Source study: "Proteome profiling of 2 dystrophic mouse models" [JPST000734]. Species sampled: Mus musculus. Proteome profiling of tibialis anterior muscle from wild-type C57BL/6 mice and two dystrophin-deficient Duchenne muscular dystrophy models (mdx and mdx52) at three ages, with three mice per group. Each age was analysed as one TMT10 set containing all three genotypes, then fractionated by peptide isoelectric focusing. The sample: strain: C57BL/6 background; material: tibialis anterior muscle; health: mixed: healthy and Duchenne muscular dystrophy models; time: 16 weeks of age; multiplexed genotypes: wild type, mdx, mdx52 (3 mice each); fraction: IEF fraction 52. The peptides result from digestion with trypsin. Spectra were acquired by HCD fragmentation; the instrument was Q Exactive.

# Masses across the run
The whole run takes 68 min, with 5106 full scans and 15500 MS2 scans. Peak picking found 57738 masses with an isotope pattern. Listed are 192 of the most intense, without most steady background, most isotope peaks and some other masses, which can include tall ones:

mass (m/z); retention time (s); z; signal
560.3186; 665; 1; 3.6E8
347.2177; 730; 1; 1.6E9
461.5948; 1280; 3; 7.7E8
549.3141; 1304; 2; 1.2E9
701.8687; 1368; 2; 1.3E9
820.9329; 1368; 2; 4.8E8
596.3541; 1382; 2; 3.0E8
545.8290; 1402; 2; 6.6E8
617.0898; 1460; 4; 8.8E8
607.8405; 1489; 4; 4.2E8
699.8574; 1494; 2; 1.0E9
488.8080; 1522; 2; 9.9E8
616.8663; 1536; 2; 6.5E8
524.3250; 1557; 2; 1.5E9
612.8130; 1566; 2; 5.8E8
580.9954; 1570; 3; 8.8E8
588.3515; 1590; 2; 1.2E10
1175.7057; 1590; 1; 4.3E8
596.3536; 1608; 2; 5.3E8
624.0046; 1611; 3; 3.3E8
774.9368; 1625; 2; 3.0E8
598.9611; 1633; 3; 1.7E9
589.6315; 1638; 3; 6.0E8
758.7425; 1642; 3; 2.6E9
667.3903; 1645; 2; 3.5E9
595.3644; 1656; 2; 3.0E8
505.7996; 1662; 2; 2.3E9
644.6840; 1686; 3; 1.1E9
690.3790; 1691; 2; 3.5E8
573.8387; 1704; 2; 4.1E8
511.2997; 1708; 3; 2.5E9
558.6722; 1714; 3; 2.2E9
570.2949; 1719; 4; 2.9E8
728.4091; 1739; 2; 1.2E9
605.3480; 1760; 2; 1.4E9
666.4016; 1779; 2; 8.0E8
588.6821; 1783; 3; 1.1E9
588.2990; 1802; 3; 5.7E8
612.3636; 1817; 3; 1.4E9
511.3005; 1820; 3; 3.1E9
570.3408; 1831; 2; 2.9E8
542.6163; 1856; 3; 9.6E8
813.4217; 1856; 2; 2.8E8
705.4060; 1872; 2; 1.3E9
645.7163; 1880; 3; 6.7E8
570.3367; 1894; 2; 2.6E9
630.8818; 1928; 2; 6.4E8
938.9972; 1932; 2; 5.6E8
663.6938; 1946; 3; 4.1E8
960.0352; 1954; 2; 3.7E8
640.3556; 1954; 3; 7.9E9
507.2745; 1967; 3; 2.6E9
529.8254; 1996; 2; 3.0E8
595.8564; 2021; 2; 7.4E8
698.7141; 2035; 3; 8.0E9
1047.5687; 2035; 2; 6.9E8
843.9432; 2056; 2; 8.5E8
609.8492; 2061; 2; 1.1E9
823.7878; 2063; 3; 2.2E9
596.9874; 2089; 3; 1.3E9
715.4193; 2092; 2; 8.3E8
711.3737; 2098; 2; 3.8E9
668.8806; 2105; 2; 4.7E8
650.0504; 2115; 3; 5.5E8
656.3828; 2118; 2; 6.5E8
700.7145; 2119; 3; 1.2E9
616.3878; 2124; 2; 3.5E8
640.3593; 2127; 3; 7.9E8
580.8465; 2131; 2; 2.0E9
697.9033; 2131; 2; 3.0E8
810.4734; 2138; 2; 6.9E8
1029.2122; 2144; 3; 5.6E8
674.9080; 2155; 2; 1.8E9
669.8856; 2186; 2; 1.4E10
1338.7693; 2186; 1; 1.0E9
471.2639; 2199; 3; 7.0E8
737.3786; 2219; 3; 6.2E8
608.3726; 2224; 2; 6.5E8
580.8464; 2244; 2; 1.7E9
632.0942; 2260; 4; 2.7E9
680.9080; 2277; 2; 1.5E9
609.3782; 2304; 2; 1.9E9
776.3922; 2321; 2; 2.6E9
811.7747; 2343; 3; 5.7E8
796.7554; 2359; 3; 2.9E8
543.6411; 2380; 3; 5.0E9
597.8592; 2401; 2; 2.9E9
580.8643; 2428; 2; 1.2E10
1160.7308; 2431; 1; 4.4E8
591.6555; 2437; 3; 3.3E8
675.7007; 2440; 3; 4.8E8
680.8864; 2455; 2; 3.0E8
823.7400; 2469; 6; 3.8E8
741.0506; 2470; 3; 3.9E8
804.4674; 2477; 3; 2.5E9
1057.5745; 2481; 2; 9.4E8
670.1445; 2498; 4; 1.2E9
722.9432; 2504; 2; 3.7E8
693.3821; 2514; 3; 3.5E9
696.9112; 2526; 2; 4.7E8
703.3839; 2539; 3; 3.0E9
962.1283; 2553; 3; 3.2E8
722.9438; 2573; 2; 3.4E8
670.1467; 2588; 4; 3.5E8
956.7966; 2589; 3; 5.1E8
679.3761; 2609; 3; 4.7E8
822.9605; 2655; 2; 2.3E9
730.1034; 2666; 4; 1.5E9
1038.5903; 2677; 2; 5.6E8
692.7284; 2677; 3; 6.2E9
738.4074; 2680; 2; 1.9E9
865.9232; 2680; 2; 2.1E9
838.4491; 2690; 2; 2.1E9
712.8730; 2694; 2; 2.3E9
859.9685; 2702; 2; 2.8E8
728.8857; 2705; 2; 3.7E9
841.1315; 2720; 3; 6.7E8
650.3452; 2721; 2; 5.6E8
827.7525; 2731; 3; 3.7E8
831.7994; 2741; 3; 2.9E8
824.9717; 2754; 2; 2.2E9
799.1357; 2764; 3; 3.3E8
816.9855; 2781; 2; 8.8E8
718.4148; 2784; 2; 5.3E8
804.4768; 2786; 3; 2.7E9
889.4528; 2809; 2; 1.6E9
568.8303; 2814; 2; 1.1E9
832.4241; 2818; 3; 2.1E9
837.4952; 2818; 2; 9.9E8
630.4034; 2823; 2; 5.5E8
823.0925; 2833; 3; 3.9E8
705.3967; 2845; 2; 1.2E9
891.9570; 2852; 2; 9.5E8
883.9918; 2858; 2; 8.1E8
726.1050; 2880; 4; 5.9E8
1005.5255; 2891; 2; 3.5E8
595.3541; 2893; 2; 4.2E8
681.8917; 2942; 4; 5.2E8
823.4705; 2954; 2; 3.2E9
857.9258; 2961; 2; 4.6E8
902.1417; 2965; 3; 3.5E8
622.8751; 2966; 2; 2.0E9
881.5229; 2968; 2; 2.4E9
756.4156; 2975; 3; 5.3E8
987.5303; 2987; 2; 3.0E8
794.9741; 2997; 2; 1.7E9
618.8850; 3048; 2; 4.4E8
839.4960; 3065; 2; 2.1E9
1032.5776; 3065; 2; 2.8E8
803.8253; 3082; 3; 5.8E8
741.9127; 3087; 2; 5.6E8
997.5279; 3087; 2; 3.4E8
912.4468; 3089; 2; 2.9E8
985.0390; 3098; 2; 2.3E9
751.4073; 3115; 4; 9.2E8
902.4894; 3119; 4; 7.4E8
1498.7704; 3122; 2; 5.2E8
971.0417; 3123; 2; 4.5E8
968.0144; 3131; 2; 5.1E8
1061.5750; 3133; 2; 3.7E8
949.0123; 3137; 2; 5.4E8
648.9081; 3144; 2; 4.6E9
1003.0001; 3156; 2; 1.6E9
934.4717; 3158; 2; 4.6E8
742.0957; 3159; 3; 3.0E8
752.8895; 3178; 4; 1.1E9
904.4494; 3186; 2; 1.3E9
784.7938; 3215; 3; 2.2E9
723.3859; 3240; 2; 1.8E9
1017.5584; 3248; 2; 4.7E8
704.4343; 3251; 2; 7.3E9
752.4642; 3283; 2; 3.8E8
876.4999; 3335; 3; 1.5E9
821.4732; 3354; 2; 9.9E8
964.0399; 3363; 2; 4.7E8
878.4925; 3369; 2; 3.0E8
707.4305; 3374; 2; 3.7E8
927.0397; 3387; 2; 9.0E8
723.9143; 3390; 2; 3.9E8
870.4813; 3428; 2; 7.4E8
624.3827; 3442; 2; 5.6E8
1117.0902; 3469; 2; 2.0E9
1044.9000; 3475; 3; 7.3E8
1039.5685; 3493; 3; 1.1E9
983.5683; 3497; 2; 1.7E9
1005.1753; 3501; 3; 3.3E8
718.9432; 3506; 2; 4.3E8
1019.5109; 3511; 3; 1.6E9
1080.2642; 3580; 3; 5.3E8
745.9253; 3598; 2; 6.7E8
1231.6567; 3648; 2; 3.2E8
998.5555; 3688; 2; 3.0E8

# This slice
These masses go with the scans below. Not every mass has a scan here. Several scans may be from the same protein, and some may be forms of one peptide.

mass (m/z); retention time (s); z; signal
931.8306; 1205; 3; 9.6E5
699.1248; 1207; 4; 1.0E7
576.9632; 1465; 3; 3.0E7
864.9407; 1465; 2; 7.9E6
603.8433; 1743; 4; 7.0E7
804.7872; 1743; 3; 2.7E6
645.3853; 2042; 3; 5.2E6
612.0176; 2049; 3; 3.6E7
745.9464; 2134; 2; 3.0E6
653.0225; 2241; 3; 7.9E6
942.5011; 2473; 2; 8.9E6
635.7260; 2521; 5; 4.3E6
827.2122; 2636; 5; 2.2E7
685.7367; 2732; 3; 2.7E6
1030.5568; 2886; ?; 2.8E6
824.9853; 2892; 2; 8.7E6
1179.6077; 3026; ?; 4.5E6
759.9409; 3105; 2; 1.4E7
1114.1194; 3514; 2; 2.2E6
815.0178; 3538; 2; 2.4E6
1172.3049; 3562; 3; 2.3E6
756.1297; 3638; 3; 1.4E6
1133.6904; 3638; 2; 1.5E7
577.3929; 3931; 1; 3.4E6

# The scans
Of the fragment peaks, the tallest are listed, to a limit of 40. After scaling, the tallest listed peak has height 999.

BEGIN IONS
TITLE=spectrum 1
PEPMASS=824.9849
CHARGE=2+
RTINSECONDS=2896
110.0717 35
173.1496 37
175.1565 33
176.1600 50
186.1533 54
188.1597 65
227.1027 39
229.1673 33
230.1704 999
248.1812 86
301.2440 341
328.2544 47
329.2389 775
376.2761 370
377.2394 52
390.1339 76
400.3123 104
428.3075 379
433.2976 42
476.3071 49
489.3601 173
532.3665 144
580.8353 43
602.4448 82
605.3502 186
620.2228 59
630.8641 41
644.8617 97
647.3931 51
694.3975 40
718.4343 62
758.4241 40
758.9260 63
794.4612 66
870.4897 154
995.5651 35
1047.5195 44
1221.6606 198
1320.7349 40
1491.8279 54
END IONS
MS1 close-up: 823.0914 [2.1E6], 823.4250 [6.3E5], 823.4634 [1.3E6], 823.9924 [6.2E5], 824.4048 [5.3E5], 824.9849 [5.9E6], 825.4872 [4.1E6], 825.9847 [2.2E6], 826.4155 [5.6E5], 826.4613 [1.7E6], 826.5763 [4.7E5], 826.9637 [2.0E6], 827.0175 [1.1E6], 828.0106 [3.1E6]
Call: [TMT6plex]-VVPEM[Dioxidation]TEILK[TMT6plex] 90%
Source protein: Electron transfer flavoprotein subunit alpha, mitochondrial (Etfa, Q99LC5)
Peak annotations: [(227.1027, "internal PE"), (230.1704, "cleaved tag"), (301.2440, "a1"), (329.2389, "b1"), (376.2761, "y1"), (390.1339, "internal PEM[Dioxidation]"), (400.3123, "a2"), (428.3075, "b2"), (489.3601, "y2"), (602.4448, "y3"), (620.2228, "internal PEM[Dioxidation]TE"), (995.5651, "y6"), (1047.5195, "b7"), (1221.6606, "y8"), (1320.7349, "y9")]

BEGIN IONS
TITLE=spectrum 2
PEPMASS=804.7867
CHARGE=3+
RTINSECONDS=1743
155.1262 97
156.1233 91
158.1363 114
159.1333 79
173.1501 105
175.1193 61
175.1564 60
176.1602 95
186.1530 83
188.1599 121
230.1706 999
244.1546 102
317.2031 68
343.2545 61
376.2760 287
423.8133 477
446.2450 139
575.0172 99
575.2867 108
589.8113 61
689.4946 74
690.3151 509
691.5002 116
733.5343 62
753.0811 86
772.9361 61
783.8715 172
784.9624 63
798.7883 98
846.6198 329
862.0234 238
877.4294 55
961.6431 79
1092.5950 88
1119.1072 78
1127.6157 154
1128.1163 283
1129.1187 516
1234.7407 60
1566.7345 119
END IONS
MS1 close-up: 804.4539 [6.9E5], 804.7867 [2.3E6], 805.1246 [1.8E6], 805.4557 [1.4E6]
Call: [TMT6plex]-SEEDMK[TMT6plex]GSEDLK[TMT6plex]K[TMT6plex] 99%
Source protein: Myoglobin (Mb, P04247)
Peak annotations: [(230.1706, "cleaved tag"), (317.2031, "b1"), (376.2760, "y1"), (423.8133, "y3^2"), (446.2450, "b2"), (575.2867, "b3"), (589.8113, "b6^2"), (690.3151, "b4"), (733.5343, "y2"), (783.8715, "b10^2"), (798.7883, "p-18^3"), (846.6198, "y3"), (862.0234, "y9^2"), (961.6431, "y4"), (1234.7407, "y7"), (1566.7345, "b10")]

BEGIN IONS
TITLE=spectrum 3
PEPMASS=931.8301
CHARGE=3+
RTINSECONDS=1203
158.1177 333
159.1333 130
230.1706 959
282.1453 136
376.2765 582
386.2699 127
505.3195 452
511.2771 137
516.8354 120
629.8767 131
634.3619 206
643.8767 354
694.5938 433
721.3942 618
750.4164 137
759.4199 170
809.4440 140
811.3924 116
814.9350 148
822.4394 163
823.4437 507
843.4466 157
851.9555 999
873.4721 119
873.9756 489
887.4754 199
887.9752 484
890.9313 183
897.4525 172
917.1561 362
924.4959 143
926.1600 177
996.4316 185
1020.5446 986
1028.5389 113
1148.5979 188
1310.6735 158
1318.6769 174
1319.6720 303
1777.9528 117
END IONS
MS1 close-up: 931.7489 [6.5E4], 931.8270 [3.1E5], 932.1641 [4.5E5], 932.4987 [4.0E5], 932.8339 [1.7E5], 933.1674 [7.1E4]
Call: [TMT6plex]-RK[TMT6plex]ESTPETEEGAPTTSEEK[TMT6plex] 99%
Source protein: Small muscular protein (Smpx, Q9DC77)
Peak annotations: [(230.1706, "cleaved tag"), (376.2765, "y1"), (386.2699, "b1"), (505.3195, "y2"), (634.3619, "y3"), (643.8767, "b7^2"), (721.3942, "y4"), (750.4164, "b9-17^2"), (814.9350, "b10-17^2"), (822.4394, "y5"), (823.4437, "b10^2"), (843.4466, "b11-17^2"), (851.9555, "b11^2"), (887.4754, "b12^2"), (926.1600, "p-17^3"), (1020.5446, "y7"), (1028.5389, "b15-17^2"), (1148.5979, "y9")]

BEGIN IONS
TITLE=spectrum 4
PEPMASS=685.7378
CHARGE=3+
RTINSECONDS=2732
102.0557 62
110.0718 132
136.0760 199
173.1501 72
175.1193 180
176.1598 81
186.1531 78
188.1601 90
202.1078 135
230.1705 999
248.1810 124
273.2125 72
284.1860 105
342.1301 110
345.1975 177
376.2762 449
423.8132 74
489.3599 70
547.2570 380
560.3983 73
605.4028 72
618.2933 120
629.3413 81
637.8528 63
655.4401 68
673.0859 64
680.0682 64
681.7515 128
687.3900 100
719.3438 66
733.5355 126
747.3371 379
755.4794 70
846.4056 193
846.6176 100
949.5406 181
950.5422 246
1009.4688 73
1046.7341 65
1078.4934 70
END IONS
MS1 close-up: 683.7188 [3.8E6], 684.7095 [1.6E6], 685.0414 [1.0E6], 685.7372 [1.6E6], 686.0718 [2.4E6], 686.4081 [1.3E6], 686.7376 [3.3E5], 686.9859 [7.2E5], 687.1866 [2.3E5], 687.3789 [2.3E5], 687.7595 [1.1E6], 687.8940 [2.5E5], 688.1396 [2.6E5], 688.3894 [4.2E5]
Call: [TMT6plex]-DSDAEVYSIIK[TMT6plex]K[TMT6plex] 99%
Source protein: Serine hydroxymethyltransferase, cytosolic (Shmt1, P50431)
Peak annotations: [(102.0557, "immonium E"), (136.0760, "immonium Y"), (230.1705, "cleaved tag"), (345.1975, "b1"), (376.2762, "y1"), (423.8132, "y3^2"), (547.2570, "b3"), (605.4028, "y6^2"), (618.2933, "b4"), (680.0682, "p-17^3"), (719.3438, "a5"), (733.5355, "y2"), (747.3371, "b5"), (846.4056, "b6"), (846.6176, "y3"), (1009.4688, "b7"), (1046.7341, "y5"), (1078.4934, "b8-18")]

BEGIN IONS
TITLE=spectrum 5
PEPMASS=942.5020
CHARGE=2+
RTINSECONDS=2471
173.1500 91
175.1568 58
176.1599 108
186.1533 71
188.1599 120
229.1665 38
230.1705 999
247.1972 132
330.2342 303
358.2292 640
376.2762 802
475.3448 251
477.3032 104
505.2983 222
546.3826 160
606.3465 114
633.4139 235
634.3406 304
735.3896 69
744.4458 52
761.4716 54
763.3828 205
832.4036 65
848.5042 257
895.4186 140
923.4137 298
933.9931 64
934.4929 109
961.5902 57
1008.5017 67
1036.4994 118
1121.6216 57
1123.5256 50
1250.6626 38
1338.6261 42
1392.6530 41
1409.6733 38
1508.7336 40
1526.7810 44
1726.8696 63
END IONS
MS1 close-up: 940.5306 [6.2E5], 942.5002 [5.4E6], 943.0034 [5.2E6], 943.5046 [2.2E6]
Call: [TMT6plex]-QFEEC[Carbamidomethyl]ISQSAVK[TMT6plex] 99%
Source protein: Mitofusin-2 (Mfn2, Q80U63)
Peak annotations: [(230.1705, "cleaved tag"), (330.2342, "a1"), (358.2292, "b1"), (376.2762, "y1"), (475.3448, "y2"), (477.3032, "a2"), (505.2983, "b2"), (546.3826, "y3"), (606.3465, "a3"), (633.4139, "y4"), (634.3406, "b3"), (735.3896, "a4"), (744.4458, "y5-17"), (761.4716, "y5"), (763.3828, "b4"), (848.5042, "y6"), (895.4186, "a5"), (923.4137, "b5"), (933.9931, "p-17^2"), (934.4929, "p-17^2 13C"), (961.5902, "y7"), (1008.5017, "a6"), (1036.4994, "b6"), (1121.6216, "y8"), (1123.5256, "b7"), (1250.6626, "y9"), (1338.6261, "b9"), (1508.7336, "b11"), (1526.7810, "y11")]

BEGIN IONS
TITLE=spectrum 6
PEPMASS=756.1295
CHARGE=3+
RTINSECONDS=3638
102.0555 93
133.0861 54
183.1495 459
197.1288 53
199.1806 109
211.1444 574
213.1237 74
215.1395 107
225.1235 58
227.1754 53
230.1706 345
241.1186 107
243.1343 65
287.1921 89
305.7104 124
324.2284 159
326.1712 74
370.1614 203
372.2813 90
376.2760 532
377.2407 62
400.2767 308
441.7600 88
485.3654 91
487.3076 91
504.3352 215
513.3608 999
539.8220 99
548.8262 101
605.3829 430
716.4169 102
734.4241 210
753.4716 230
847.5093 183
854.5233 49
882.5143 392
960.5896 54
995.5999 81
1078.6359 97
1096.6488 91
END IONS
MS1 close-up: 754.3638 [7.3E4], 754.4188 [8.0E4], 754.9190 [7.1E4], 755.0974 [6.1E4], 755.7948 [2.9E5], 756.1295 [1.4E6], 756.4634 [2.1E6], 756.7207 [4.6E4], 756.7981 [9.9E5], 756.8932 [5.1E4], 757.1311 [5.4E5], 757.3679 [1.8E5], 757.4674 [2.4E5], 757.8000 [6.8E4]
Call: [TMT6plex]-GLLPE[Methyl]ELTPLILETQK[TMT6plex] 90%
Source protein: Electron transfer flavoprotein subunit alpha, mitochondrial (Etfa, Q99LC5)
Peak annotations: [(102.0555, "immonium E"), (183.1495, "internal LP-28"), (197.1288, "internal LT-18"), (199.1806, "internal LL-28"), (211.1444, "internal LP"), (213.1237, "internal PE[Methyl]-28"), (215.1395, "internal LT"), (225.1235, "internal EL-18"), (227.1754, "internal LL"), (230.1706, "cleaved tag"), (241.1186, "internal PE[Methyl]"), (243.1343, "internal EL"), (287.1921, "b1"), (324.2284, "internal LLP"), (370.1614, "internal PE[Methyl]E"), (372.2813, "a2"), (376.2760, "y1"), (400.2767, "b2"), (485.3654, "a3"), (487.3076, "y2-17"), (504.3352, "y2"), (513.3608, "b3"), (605.3829, "y3"), (716.4169, "y4-18"), (734.4241, "y4"), (753.4716, "b5"), (847.5093, "y5"), (854.5233, "a6"), (882.5143, "b6"), (960.5896, "y6"), (995.5999, "b7"), (1078.6359, "b8-18"), (1096.6488, "b8")]

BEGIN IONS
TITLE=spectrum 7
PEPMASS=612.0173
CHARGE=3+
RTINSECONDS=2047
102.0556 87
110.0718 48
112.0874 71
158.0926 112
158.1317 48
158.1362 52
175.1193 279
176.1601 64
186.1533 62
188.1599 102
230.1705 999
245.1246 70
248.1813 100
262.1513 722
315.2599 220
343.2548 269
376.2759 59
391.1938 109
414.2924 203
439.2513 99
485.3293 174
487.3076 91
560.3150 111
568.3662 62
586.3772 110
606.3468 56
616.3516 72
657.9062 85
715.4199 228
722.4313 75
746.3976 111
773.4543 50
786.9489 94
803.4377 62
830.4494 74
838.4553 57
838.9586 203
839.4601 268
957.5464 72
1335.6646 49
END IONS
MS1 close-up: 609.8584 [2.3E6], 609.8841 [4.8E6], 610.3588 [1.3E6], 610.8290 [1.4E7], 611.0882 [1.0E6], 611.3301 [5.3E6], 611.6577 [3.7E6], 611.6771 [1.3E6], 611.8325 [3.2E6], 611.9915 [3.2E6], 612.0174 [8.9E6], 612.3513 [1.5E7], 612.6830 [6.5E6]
Call: [TMT6plex]-IAATELEK[TMT6plex]EESR 99%
Source protein: Troponin I, fast skeletal muscle (Tnni2, P13412)
Peak annotations: [(102.0556, "immonium E"), (112.0874, "immonium R-17"), (158.0926, "y1-17"), (175.1193, "y1"), (230.1705, "cleaved tag"), (245.1246, "y2-17"), (262.1513, "y2"), (315.2599, "a1"), (343.2548, "b1"), (391.1938, "y3"), (414.2924, "b2"), (439.2513, "y5^2"), (485.3293, "b3"), (487.3076, "internal EK[TMT6plex]"), (560.3150, "y7^2"), (568.3662, "b4-18"), (586.3772, "b4"), (606.3468, "p-17^3"), (616.3516, "internal EK[TMT6plex]E"), (657.9062, "b8^2"), (715.4199, "b5"), (722.4313, "b9^2"), (746.3976, "y11^2"), (786.9489, "b10^2"), (957.5464, "b7")]

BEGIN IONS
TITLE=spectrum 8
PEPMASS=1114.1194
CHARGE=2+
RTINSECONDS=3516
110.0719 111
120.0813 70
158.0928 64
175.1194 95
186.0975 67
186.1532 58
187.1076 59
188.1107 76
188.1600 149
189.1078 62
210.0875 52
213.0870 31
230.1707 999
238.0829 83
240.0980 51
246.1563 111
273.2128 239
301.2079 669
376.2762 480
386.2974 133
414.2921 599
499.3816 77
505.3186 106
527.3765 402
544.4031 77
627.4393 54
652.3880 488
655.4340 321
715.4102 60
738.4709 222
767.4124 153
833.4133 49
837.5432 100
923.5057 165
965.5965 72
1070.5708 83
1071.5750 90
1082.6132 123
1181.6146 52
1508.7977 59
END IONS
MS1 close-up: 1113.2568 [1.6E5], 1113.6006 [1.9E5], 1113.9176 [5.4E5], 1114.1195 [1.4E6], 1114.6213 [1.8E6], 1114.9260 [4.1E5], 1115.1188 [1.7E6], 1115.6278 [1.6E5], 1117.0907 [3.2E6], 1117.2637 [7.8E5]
Call: [TMT6plex]-ALLQM[Oxidation]VQQFGVDFEK[TMT6plex] 99%
Source protein: Dynamin-2 (Dnm2, P39054)
Peak annotations: [(120.0813, "immonium F"), (230.1707, "cleaved tag"), (273.2128, "a1"), (301.2079, "b1"), (376.2762, "y1"), (386.2974, "a2"), (414.2921, "b2"), (499.3816, "a3"), (505.3186, "y2"), (527.3765, "b3"), (627.4393, "a4"), (652.3880, "y3"), (655.4340, "b4"), (738.4709, "b5-64"), (767.4124, "y4"), (837.5432, "b6-64"), (923.5057, "y6"), (965.5965, "b7-64"), (1070.5708, "y7"), (1071.5750, "y7 13C"), (1181.6146, "y8-17"), (1508.7977, "y11-64")]

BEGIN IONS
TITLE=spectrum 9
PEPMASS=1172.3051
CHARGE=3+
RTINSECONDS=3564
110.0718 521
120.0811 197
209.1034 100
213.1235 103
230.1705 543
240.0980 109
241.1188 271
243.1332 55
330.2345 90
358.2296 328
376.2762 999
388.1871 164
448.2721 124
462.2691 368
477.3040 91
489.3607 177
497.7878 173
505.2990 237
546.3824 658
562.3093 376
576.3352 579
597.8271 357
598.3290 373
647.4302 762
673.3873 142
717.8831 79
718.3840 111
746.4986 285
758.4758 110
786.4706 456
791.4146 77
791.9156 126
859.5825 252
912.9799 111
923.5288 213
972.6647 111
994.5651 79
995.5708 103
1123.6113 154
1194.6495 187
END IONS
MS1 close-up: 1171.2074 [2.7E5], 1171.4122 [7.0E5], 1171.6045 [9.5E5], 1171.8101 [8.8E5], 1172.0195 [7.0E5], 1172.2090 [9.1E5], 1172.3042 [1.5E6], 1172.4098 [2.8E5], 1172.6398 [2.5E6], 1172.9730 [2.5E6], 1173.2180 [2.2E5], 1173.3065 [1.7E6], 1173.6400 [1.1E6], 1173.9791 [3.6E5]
Call: [TMT6plex]-QFAPIHAEAPE[Methyl]FIEM[Oxidation]SVEQEILVTGIK[TMT6plex] 80%
Source protein: ATP synthase F(1) complex catalytic subunit beta, mitochondrial (Atp5f1b, P56480), if the peptide is right
Peak annotations: [(110.0718, "immonium H"), (120.0811, "immonium F"), (209.1034, "internal HA"), (213.1235, "internal PE[Methyl]-28"), (230.1705, "cleaved tag"), (241.1188, "internal PE[Methyl]"), (243.1332, "internal IE"), (330.2345, "a1"), (358.2296, "b1"), (376.2762, "y1"), (388.1871, "internal PE[Methyl]F"), (462.2691, "b6^2"), (477.3040, "a2"), (489.3607, "y2"), (497.7878, "b7^2"), (505.2990, "b2"), (546.3824, "y3"), (562.3093, "b8^2"), (576.3352, "b3"), (597.8271, "b9^2"), (598.3290, "b9^2 13C"), (647.4302, "y4"), (673.3873, "b4"), (717.8831, "b11^2"), (718.3840, "b11^2 13C"), (746.4986, "y5"), (758.4758, "a5"), (786.4706, "b5"), (791.4146, "b12^2"), (791.9156, "b12^2 13C"), (859.5825, "y6"), (923.5288, "b6"), (972.6647, "y7"), (994.5651, "b7"), (1123.6113, "b8"), (1194.6495, "b9")]

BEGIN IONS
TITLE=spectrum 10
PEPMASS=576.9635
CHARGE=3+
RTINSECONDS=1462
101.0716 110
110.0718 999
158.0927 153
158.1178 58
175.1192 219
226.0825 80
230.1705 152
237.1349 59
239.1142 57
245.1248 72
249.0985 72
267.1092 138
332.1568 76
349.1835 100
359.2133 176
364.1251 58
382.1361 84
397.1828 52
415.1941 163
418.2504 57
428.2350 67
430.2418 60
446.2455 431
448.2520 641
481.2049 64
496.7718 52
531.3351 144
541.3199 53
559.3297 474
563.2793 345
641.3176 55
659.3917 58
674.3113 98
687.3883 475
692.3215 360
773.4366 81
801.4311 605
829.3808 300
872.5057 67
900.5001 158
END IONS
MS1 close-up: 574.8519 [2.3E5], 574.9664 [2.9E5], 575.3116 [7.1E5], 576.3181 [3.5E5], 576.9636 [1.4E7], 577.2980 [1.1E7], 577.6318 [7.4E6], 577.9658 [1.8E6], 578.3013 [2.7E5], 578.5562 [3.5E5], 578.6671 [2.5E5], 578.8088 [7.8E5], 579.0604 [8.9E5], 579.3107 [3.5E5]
Call: [TMT6plex]-ESLQNVHEDVSSR 99%
Source protein: Arsenite methyltransferase (As3mt, Q91WU5)
Peak annotations: [(101.0716, "immonium Q"), (110.0718, "immonium H"), (158.0927, "y1-17"), (175.1192, "y1"), (230.1705, "cleaved tag"), (237.1349, "internal VH"), (239.1142, "internal HE-28"), (245.1248, "y2-17"), (249.0985, "internal HE-18"), (267.1092, "internal HE"), (332.1568, "y3-17"), (349.1835, "y3"), (359.2133, "b1"), (364.1251, "internal HED-18"), (382.1361, "internal HED"), (415.1941, "y7^2"), (418.2504, "a2"), (428.2350, "b2-18"), (430.2418, "y4-18"), (446.2455, "b2"), (448.2520, "y4"), (481.2049, "internal VHED"), (531.3351, "a3"), (541.3199, "b3-18"), (559.3297, "b3"), (563.2793, "y5"), (641.3176, "b9^2"), (659.3917, "a4"), (674.3113, "y6-18"), (687.3883, "b4"), (692.3215, "y6"), (773.4366, "a5"), (801.4311, "b5"), (829.3808, "y7"), (872.5057, "a6"), (900.5001, "b6")]

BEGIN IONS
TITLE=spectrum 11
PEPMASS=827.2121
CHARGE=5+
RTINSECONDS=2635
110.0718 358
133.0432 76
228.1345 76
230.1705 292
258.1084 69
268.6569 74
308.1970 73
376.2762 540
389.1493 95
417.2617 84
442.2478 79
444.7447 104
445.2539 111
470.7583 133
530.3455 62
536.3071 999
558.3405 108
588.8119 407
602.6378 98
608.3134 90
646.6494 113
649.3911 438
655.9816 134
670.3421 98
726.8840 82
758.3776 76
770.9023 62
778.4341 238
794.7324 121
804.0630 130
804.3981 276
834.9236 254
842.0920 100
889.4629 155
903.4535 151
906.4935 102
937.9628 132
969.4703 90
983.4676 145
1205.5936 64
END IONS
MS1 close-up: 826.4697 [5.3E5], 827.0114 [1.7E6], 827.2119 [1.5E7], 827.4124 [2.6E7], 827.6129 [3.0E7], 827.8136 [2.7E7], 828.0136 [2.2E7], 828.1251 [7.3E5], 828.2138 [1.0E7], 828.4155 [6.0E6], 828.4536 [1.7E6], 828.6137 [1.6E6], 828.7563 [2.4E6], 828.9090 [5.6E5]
Call: [TMT6plex]-ESEK[TMT6plex]EN[Deamidated]YLSEHC[Carbamidomethyl]PPLHIP[Oxidation]GSMSEVQELC[Carbamidomethyl]K[TMT6plex] 60%; else [TMT6plex]-ESEK[TMT6plex]EN[Deamidated]YLSEHC[Carbamidomethyl]PPLHIPGSM[Oxidation]SEVQELC[Carbamidomethyl]K[TMT6plex] 25%
Source protein: Troponin I, fast skeletal muscle (Tnni2, P13412)
Peak annotations, assuming the first: [(110.0718, "immonium H"), (133.0432, "immonium C(cam)"), (228.1345, "internal VQ"), (230.1705, "cleaved tag"), (258.1084, "internal QE"), (268.6569, "y2^2"), (308.1970, "internal PPL"), (376.2762, "y1"), (389.1493, "internal P[Oxidation]GSM"), (444.7447, "y5-18^2"), (445.2539, "internal PPLH"), (536.3071, "y2"), (558.3405, "internal PPLHI"), (588.8119, "b6^2"), (602.6378, "b11^3"), (649.3911, "y3"), (655.9816, "b12^3"), (670.3421, "b7^2"), (726.8840, "b8^2"), (758.3776, "b15^3"), (778.4341, "y4"), (804.0630, "b16^3"), (804.3981, "b16^3 13C"), (834.9236, "b10^2"), (889.4629, "y5-17"), (903.4535, "b11^2"), (906.4935, "y5"), (983.4676, "b12^2"), (1205.5936, "b16^2")]

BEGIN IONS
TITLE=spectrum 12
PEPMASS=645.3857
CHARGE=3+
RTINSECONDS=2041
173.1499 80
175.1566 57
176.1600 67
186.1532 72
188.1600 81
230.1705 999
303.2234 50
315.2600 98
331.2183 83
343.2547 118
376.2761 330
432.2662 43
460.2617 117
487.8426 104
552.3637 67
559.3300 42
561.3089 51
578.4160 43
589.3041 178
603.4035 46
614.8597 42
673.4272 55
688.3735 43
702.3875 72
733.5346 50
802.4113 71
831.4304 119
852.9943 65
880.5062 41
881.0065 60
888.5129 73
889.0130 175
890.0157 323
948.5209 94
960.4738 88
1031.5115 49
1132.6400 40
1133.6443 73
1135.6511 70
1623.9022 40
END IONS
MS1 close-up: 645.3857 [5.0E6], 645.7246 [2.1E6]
Call: [TMT6plex]-TEELEIEK[TMT6plex]QK[TMT6plex] 95%
Source protein: Retinal guanylyl cyclase 2 (Gucy2f, Q5SDA5)
Peak annotations: [(230.1705, "cleaved tag"), (303.2234, "a1"), (331.2183, "b1"), (376.2761, "y1"), (432.2662, "a2"), (460.2617, "b2"), (552.3637, "y5^2"), (561.3089, "a3"), (589.3041, "b3"), (673.4272, "y7^2"), (702.3875, "b4"), (831.4304, "b5")]
Probably co-isolated: [TMT6plex]-ISEENIK[TMT6plex] (2+), giving b3 559.3300, y3 603.4035, b4 688.3735, b5 802.4113, y6 948.5209

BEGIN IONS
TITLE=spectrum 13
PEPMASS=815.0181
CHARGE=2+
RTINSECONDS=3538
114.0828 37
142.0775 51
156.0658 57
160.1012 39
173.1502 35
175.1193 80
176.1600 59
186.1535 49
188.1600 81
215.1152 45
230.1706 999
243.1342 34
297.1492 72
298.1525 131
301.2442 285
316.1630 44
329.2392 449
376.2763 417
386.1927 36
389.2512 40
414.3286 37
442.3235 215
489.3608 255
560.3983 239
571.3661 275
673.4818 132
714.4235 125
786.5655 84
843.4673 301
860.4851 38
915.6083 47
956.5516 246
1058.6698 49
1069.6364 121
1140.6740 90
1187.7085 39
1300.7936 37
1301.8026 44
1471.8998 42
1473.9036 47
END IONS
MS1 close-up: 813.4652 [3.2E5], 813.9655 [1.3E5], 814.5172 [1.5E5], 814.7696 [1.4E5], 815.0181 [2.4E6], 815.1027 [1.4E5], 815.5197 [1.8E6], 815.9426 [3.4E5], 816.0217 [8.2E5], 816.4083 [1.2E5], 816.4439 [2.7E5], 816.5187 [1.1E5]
Call: [TMT6plex]-VLEE[Methyl]ELLALK[TMT6plex] 90%
Source protein: 3-hydroxyisobutyryl-CoA hydrolase, mitochondrial (Hibch, Q8QZS1)
Peak annotations: [(230.1706, "cleaved tag"), (243.1342, "internal LE"), (301.2442, "a1"), (329.2392, "b1"), (376.2763, "y1"), (386.1927, "internal LEE[Methyl]"), (414.3286, "a2"), (442.3235, "b2"), (489.3608, "y2"), (560.3983, "y3"), (571.3661, "b3"), (673.4818, "y4"), (714.4235, "b4"), (786.5655, "y5"), (843.4673, "b5"), (915.6083, "y6"), (956.5516, "b6"), (1058.6698, "y7"), (1069.6364, "b7"), (1140.6740, "b8"), (1187.7085, "y8"), (1300.7936, "y9"), (1301.8026, "y9 13C")]

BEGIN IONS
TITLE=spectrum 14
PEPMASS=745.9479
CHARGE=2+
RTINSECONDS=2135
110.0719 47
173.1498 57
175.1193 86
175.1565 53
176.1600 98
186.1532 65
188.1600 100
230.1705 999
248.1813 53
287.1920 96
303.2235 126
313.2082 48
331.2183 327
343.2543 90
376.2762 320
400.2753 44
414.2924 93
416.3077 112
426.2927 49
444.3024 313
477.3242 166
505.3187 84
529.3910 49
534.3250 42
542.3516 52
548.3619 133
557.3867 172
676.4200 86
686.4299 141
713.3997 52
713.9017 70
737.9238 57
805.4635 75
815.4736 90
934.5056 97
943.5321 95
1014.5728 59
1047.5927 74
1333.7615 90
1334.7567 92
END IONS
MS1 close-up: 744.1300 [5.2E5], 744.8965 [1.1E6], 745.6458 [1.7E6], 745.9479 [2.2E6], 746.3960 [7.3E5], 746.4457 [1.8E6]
Call: [TMT6plex]-TIIEEQATK[TMT6plex] 99%
Source protein: Nuclear receptor-binding factor 2 (Nrbf2, Q8VCQ3)
Peak annotations: [(230.1705, "cleaved tag"), (303.2235, "a1"), (331.2183, "b1"), (376.2762, "y1"), (416.3077, "a2"), (426.2927, "b2-18"), (444.3024, "b2"), (477.3242, "y2"), (529.3910, "a3"), (548.3619, "y3"), (557.3867, "b3"), (676.4200, "y4"), (686.4299, "b4"), (805.4635, "y5"), (815.4736, "b5"), (934.5056, "y6"), (943.5321, "b6"), (1014.5728, "b7"), (1047.5927, "y7")]

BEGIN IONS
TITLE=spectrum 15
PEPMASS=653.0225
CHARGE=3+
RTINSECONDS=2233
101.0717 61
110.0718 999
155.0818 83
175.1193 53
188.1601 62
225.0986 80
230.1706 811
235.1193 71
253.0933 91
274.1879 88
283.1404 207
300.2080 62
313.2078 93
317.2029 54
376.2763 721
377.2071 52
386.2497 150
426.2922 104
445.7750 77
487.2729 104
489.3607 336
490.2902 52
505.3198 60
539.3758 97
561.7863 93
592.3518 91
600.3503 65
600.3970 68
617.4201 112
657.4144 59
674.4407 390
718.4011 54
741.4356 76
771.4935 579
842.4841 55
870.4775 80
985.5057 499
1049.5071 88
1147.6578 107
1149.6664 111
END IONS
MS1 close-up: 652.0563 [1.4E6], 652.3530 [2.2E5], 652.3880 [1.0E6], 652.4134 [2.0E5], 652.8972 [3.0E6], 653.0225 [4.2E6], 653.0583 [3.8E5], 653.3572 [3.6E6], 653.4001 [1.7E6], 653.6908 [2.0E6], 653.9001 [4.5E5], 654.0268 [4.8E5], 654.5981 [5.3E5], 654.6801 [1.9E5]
Call: [TMT6plex]-M[Oxidation]LLDSEDHPGQLK[TMT6plex] 99%
Source protein: Pyrroline-5-carboxylate reductase 2 (Pycr2, Q922Q4)
Peak annotations: [(101.0717, "immonium Q"), (110.0718, "immonium H"), (155.0818, "internal PG"), (225.0986, "internal DH-28"), (230.1706, "cleaved tag"), (235.1193, "internal HP"), (253.0933, "internal DH"), (283.1404, "internal PGQ"), (376.2763, "y1"), (377.2071, "b1"), (386.2497, "y5^2"), (426.2922, "b2-64"), (489.3607, "y2"), (490.2902, "b2"), (539.3758, "b3-64"), (600.3970, "y3-17"), (617.4201, "y3"), (657.4144, "y4-17"), (674.4407, "y4"), (718.4011, "b4"), (741.4356, "b5-64"), (771.4935, "y5"), (870.4775, "b6-64"), (985.5057, "b7-64"), (1049.5071, "b7")]

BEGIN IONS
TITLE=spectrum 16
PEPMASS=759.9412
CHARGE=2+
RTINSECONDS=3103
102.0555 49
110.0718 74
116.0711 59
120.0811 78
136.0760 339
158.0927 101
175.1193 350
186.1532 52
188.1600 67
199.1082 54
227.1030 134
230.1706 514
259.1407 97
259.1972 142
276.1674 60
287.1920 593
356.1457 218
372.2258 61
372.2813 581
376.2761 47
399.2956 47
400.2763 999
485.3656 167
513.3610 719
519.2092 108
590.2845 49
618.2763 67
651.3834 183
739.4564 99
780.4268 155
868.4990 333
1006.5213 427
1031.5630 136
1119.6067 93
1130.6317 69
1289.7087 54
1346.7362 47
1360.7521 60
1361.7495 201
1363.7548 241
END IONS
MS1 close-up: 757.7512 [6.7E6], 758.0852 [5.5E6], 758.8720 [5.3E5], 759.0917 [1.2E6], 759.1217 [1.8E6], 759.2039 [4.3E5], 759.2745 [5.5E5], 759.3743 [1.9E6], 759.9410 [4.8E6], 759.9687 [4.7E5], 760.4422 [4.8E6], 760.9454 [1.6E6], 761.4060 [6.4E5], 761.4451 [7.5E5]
Call: [TMT6plex]-GIIPEEYVLTR 99%
Source protein: ATP-sensitive inward rectifier potassium channel 11 (Kcnj11, Q61743)
Peak annotations: [(102.0555, "immonium E"), (136.0760, "immonium Y"), (158.0927, "y1-17"), (175.1193, "y1"), (199.1082, "internal PE-28"), (227.1030, "internal PE"), (230.1706, "cleaved tag"), (259.1407, "y2-17"), (259.1972, "a1"), (276.1674, "y2"), (287.1920, "b1"), (356.1457, "internal PEE"), (372.2258, "y3-17"), (372.2813, "a2"), (400.2763, "b2"), (485.3656, "a3"), (513.3610, "b3"), (519.2092, "internal PEEY"), (618.2763, "internal PEEYV"), (651.3834, "y5"), (739.4564, "b5"), (780.4268, "y6"), (868.4990, "b6"), (1006.5213, "y8"), (1031.5630, "b7"), (1119.6067, "y9"), (1130.6317, "b8")]

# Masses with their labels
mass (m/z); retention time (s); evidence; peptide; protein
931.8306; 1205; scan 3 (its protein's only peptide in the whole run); [TMT6plex]-RK[TMT6plex]ESTPETEEGAPTTSEEK[TMT6plex]; Smpx (rests on one peptide)
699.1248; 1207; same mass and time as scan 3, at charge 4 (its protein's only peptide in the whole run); [TMT6plex]-RK[TMT6plex]ESTPETEEGAPTTSEEK[TMT6plex]; Smpx (rests on one peptide)
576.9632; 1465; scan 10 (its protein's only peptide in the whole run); [TMT6plex]-ESLQNVHEDVSSR; As3mt (rests on one peptide)
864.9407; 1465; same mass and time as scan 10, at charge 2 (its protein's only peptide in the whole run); [TMT6plex]-ESLQNVHEDVSSR; As3mt (rests on one peptide)
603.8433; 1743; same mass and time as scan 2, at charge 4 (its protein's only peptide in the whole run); [TMT6plex]-SEEDMK[TMT6plex]GSEDLK[TMT6plex]K[TMT6plex]; Mb (rests on one peptide)
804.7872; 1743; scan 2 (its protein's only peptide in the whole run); [TMT6plex]-SEEDMK[TMT6plex]GSEDLK[TMT6plex]K[TMT6plex]; Mb (rests on one peptide)
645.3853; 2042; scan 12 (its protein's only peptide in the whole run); [TMT6plex]-TEELEIEK[TMT6plex]QK[TMT6plex]; Gucy2f (rests on one peptide)
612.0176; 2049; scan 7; [TMT6plex]-IAATELEK[TMT6plex]EESR; Tnni2
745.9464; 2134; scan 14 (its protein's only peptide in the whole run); [TMT6plex]-TIIEEQATK[TMT6plex]; Nrbf2 (rests on one peptide)
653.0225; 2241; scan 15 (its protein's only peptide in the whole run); [TMT6plex]-M[Oxidation]LLDSEDHPGQLK[TMT6plex]; Pycr2 (rests on one peptide)
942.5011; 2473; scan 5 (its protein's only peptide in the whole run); [TMT6plex]-QFEEC[Carbamidomethyl]ISQSAVK[TMT6plex]; Mfn2 (rests on one peptide)
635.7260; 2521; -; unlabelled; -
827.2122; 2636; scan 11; [TMT6plex]-ESEK[TMT6plex]EN[Deamidated]YLSEHC[Carbamidomethyl]PPLHIP[Oxidation]GSMSEVQELC[Carbamidomethyl]K[TMT6plex] (site uncertain); Tnni2
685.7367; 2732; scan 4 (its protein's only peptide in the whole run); [TMT6plex]-DSDAEVYSIIK[TMT6plex]K[TMT6plex]; Shmt1 (rests on one peptide)
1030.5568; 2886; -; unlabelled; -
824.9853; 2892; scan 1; [TMT6plex]-VVPEM[Dioxidation]TEILK[TMT6plex]; Etfa
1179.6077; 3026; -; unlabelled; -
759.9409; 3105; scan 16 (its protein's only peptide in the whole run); [TMT6plex]-GIIPEEYVLTR; Kcnj11 (rests on one peptide)
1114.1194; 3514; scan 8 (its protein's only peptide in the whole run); [TMT6plex]-ALLQM[Oxidation]VQQFGVDFEK[TMT6plex]; Dnm2 (rests on one peptide)
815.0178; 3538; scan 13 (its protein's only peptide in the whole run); [TMT6plex]-VLEE[Methyl]ELLALK[TMT6plex]; Hibch (rests on one peptide)
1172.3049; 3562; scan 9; [TMT6plex]-QFAPIHAEAPE[Methyl]FIEM[Oxidation]SVEQEILVTGIK[TMT6plex] (uncertain); Atp5f1b, if the peptide is right
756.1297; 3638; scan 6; [TMT6plex]-GLLPE[Methyl]ELTPLILETQK[TMT6plex]; Etfa
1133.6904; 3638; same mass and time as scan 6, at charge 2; [TMT6plex]-GLLPE[Methyl]ELTPLILETQK[TMT6plex]; Etfa
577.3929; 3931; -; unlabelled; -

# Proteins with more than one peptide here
- Scans 1 and 6: 2 peptides of Electron transfer flavoprotein subunit alpha, mitochondrial (Etfa, Q99LC5). These scans cover residues 86-101 and 322-331 of its 333 residues.
- Scans 7 and 11: 2 peptides of Troponin I, fast skeletal muscle (Tnni2, P13412). These scans cover residues 25-36 and 38-66 of its 182 residues.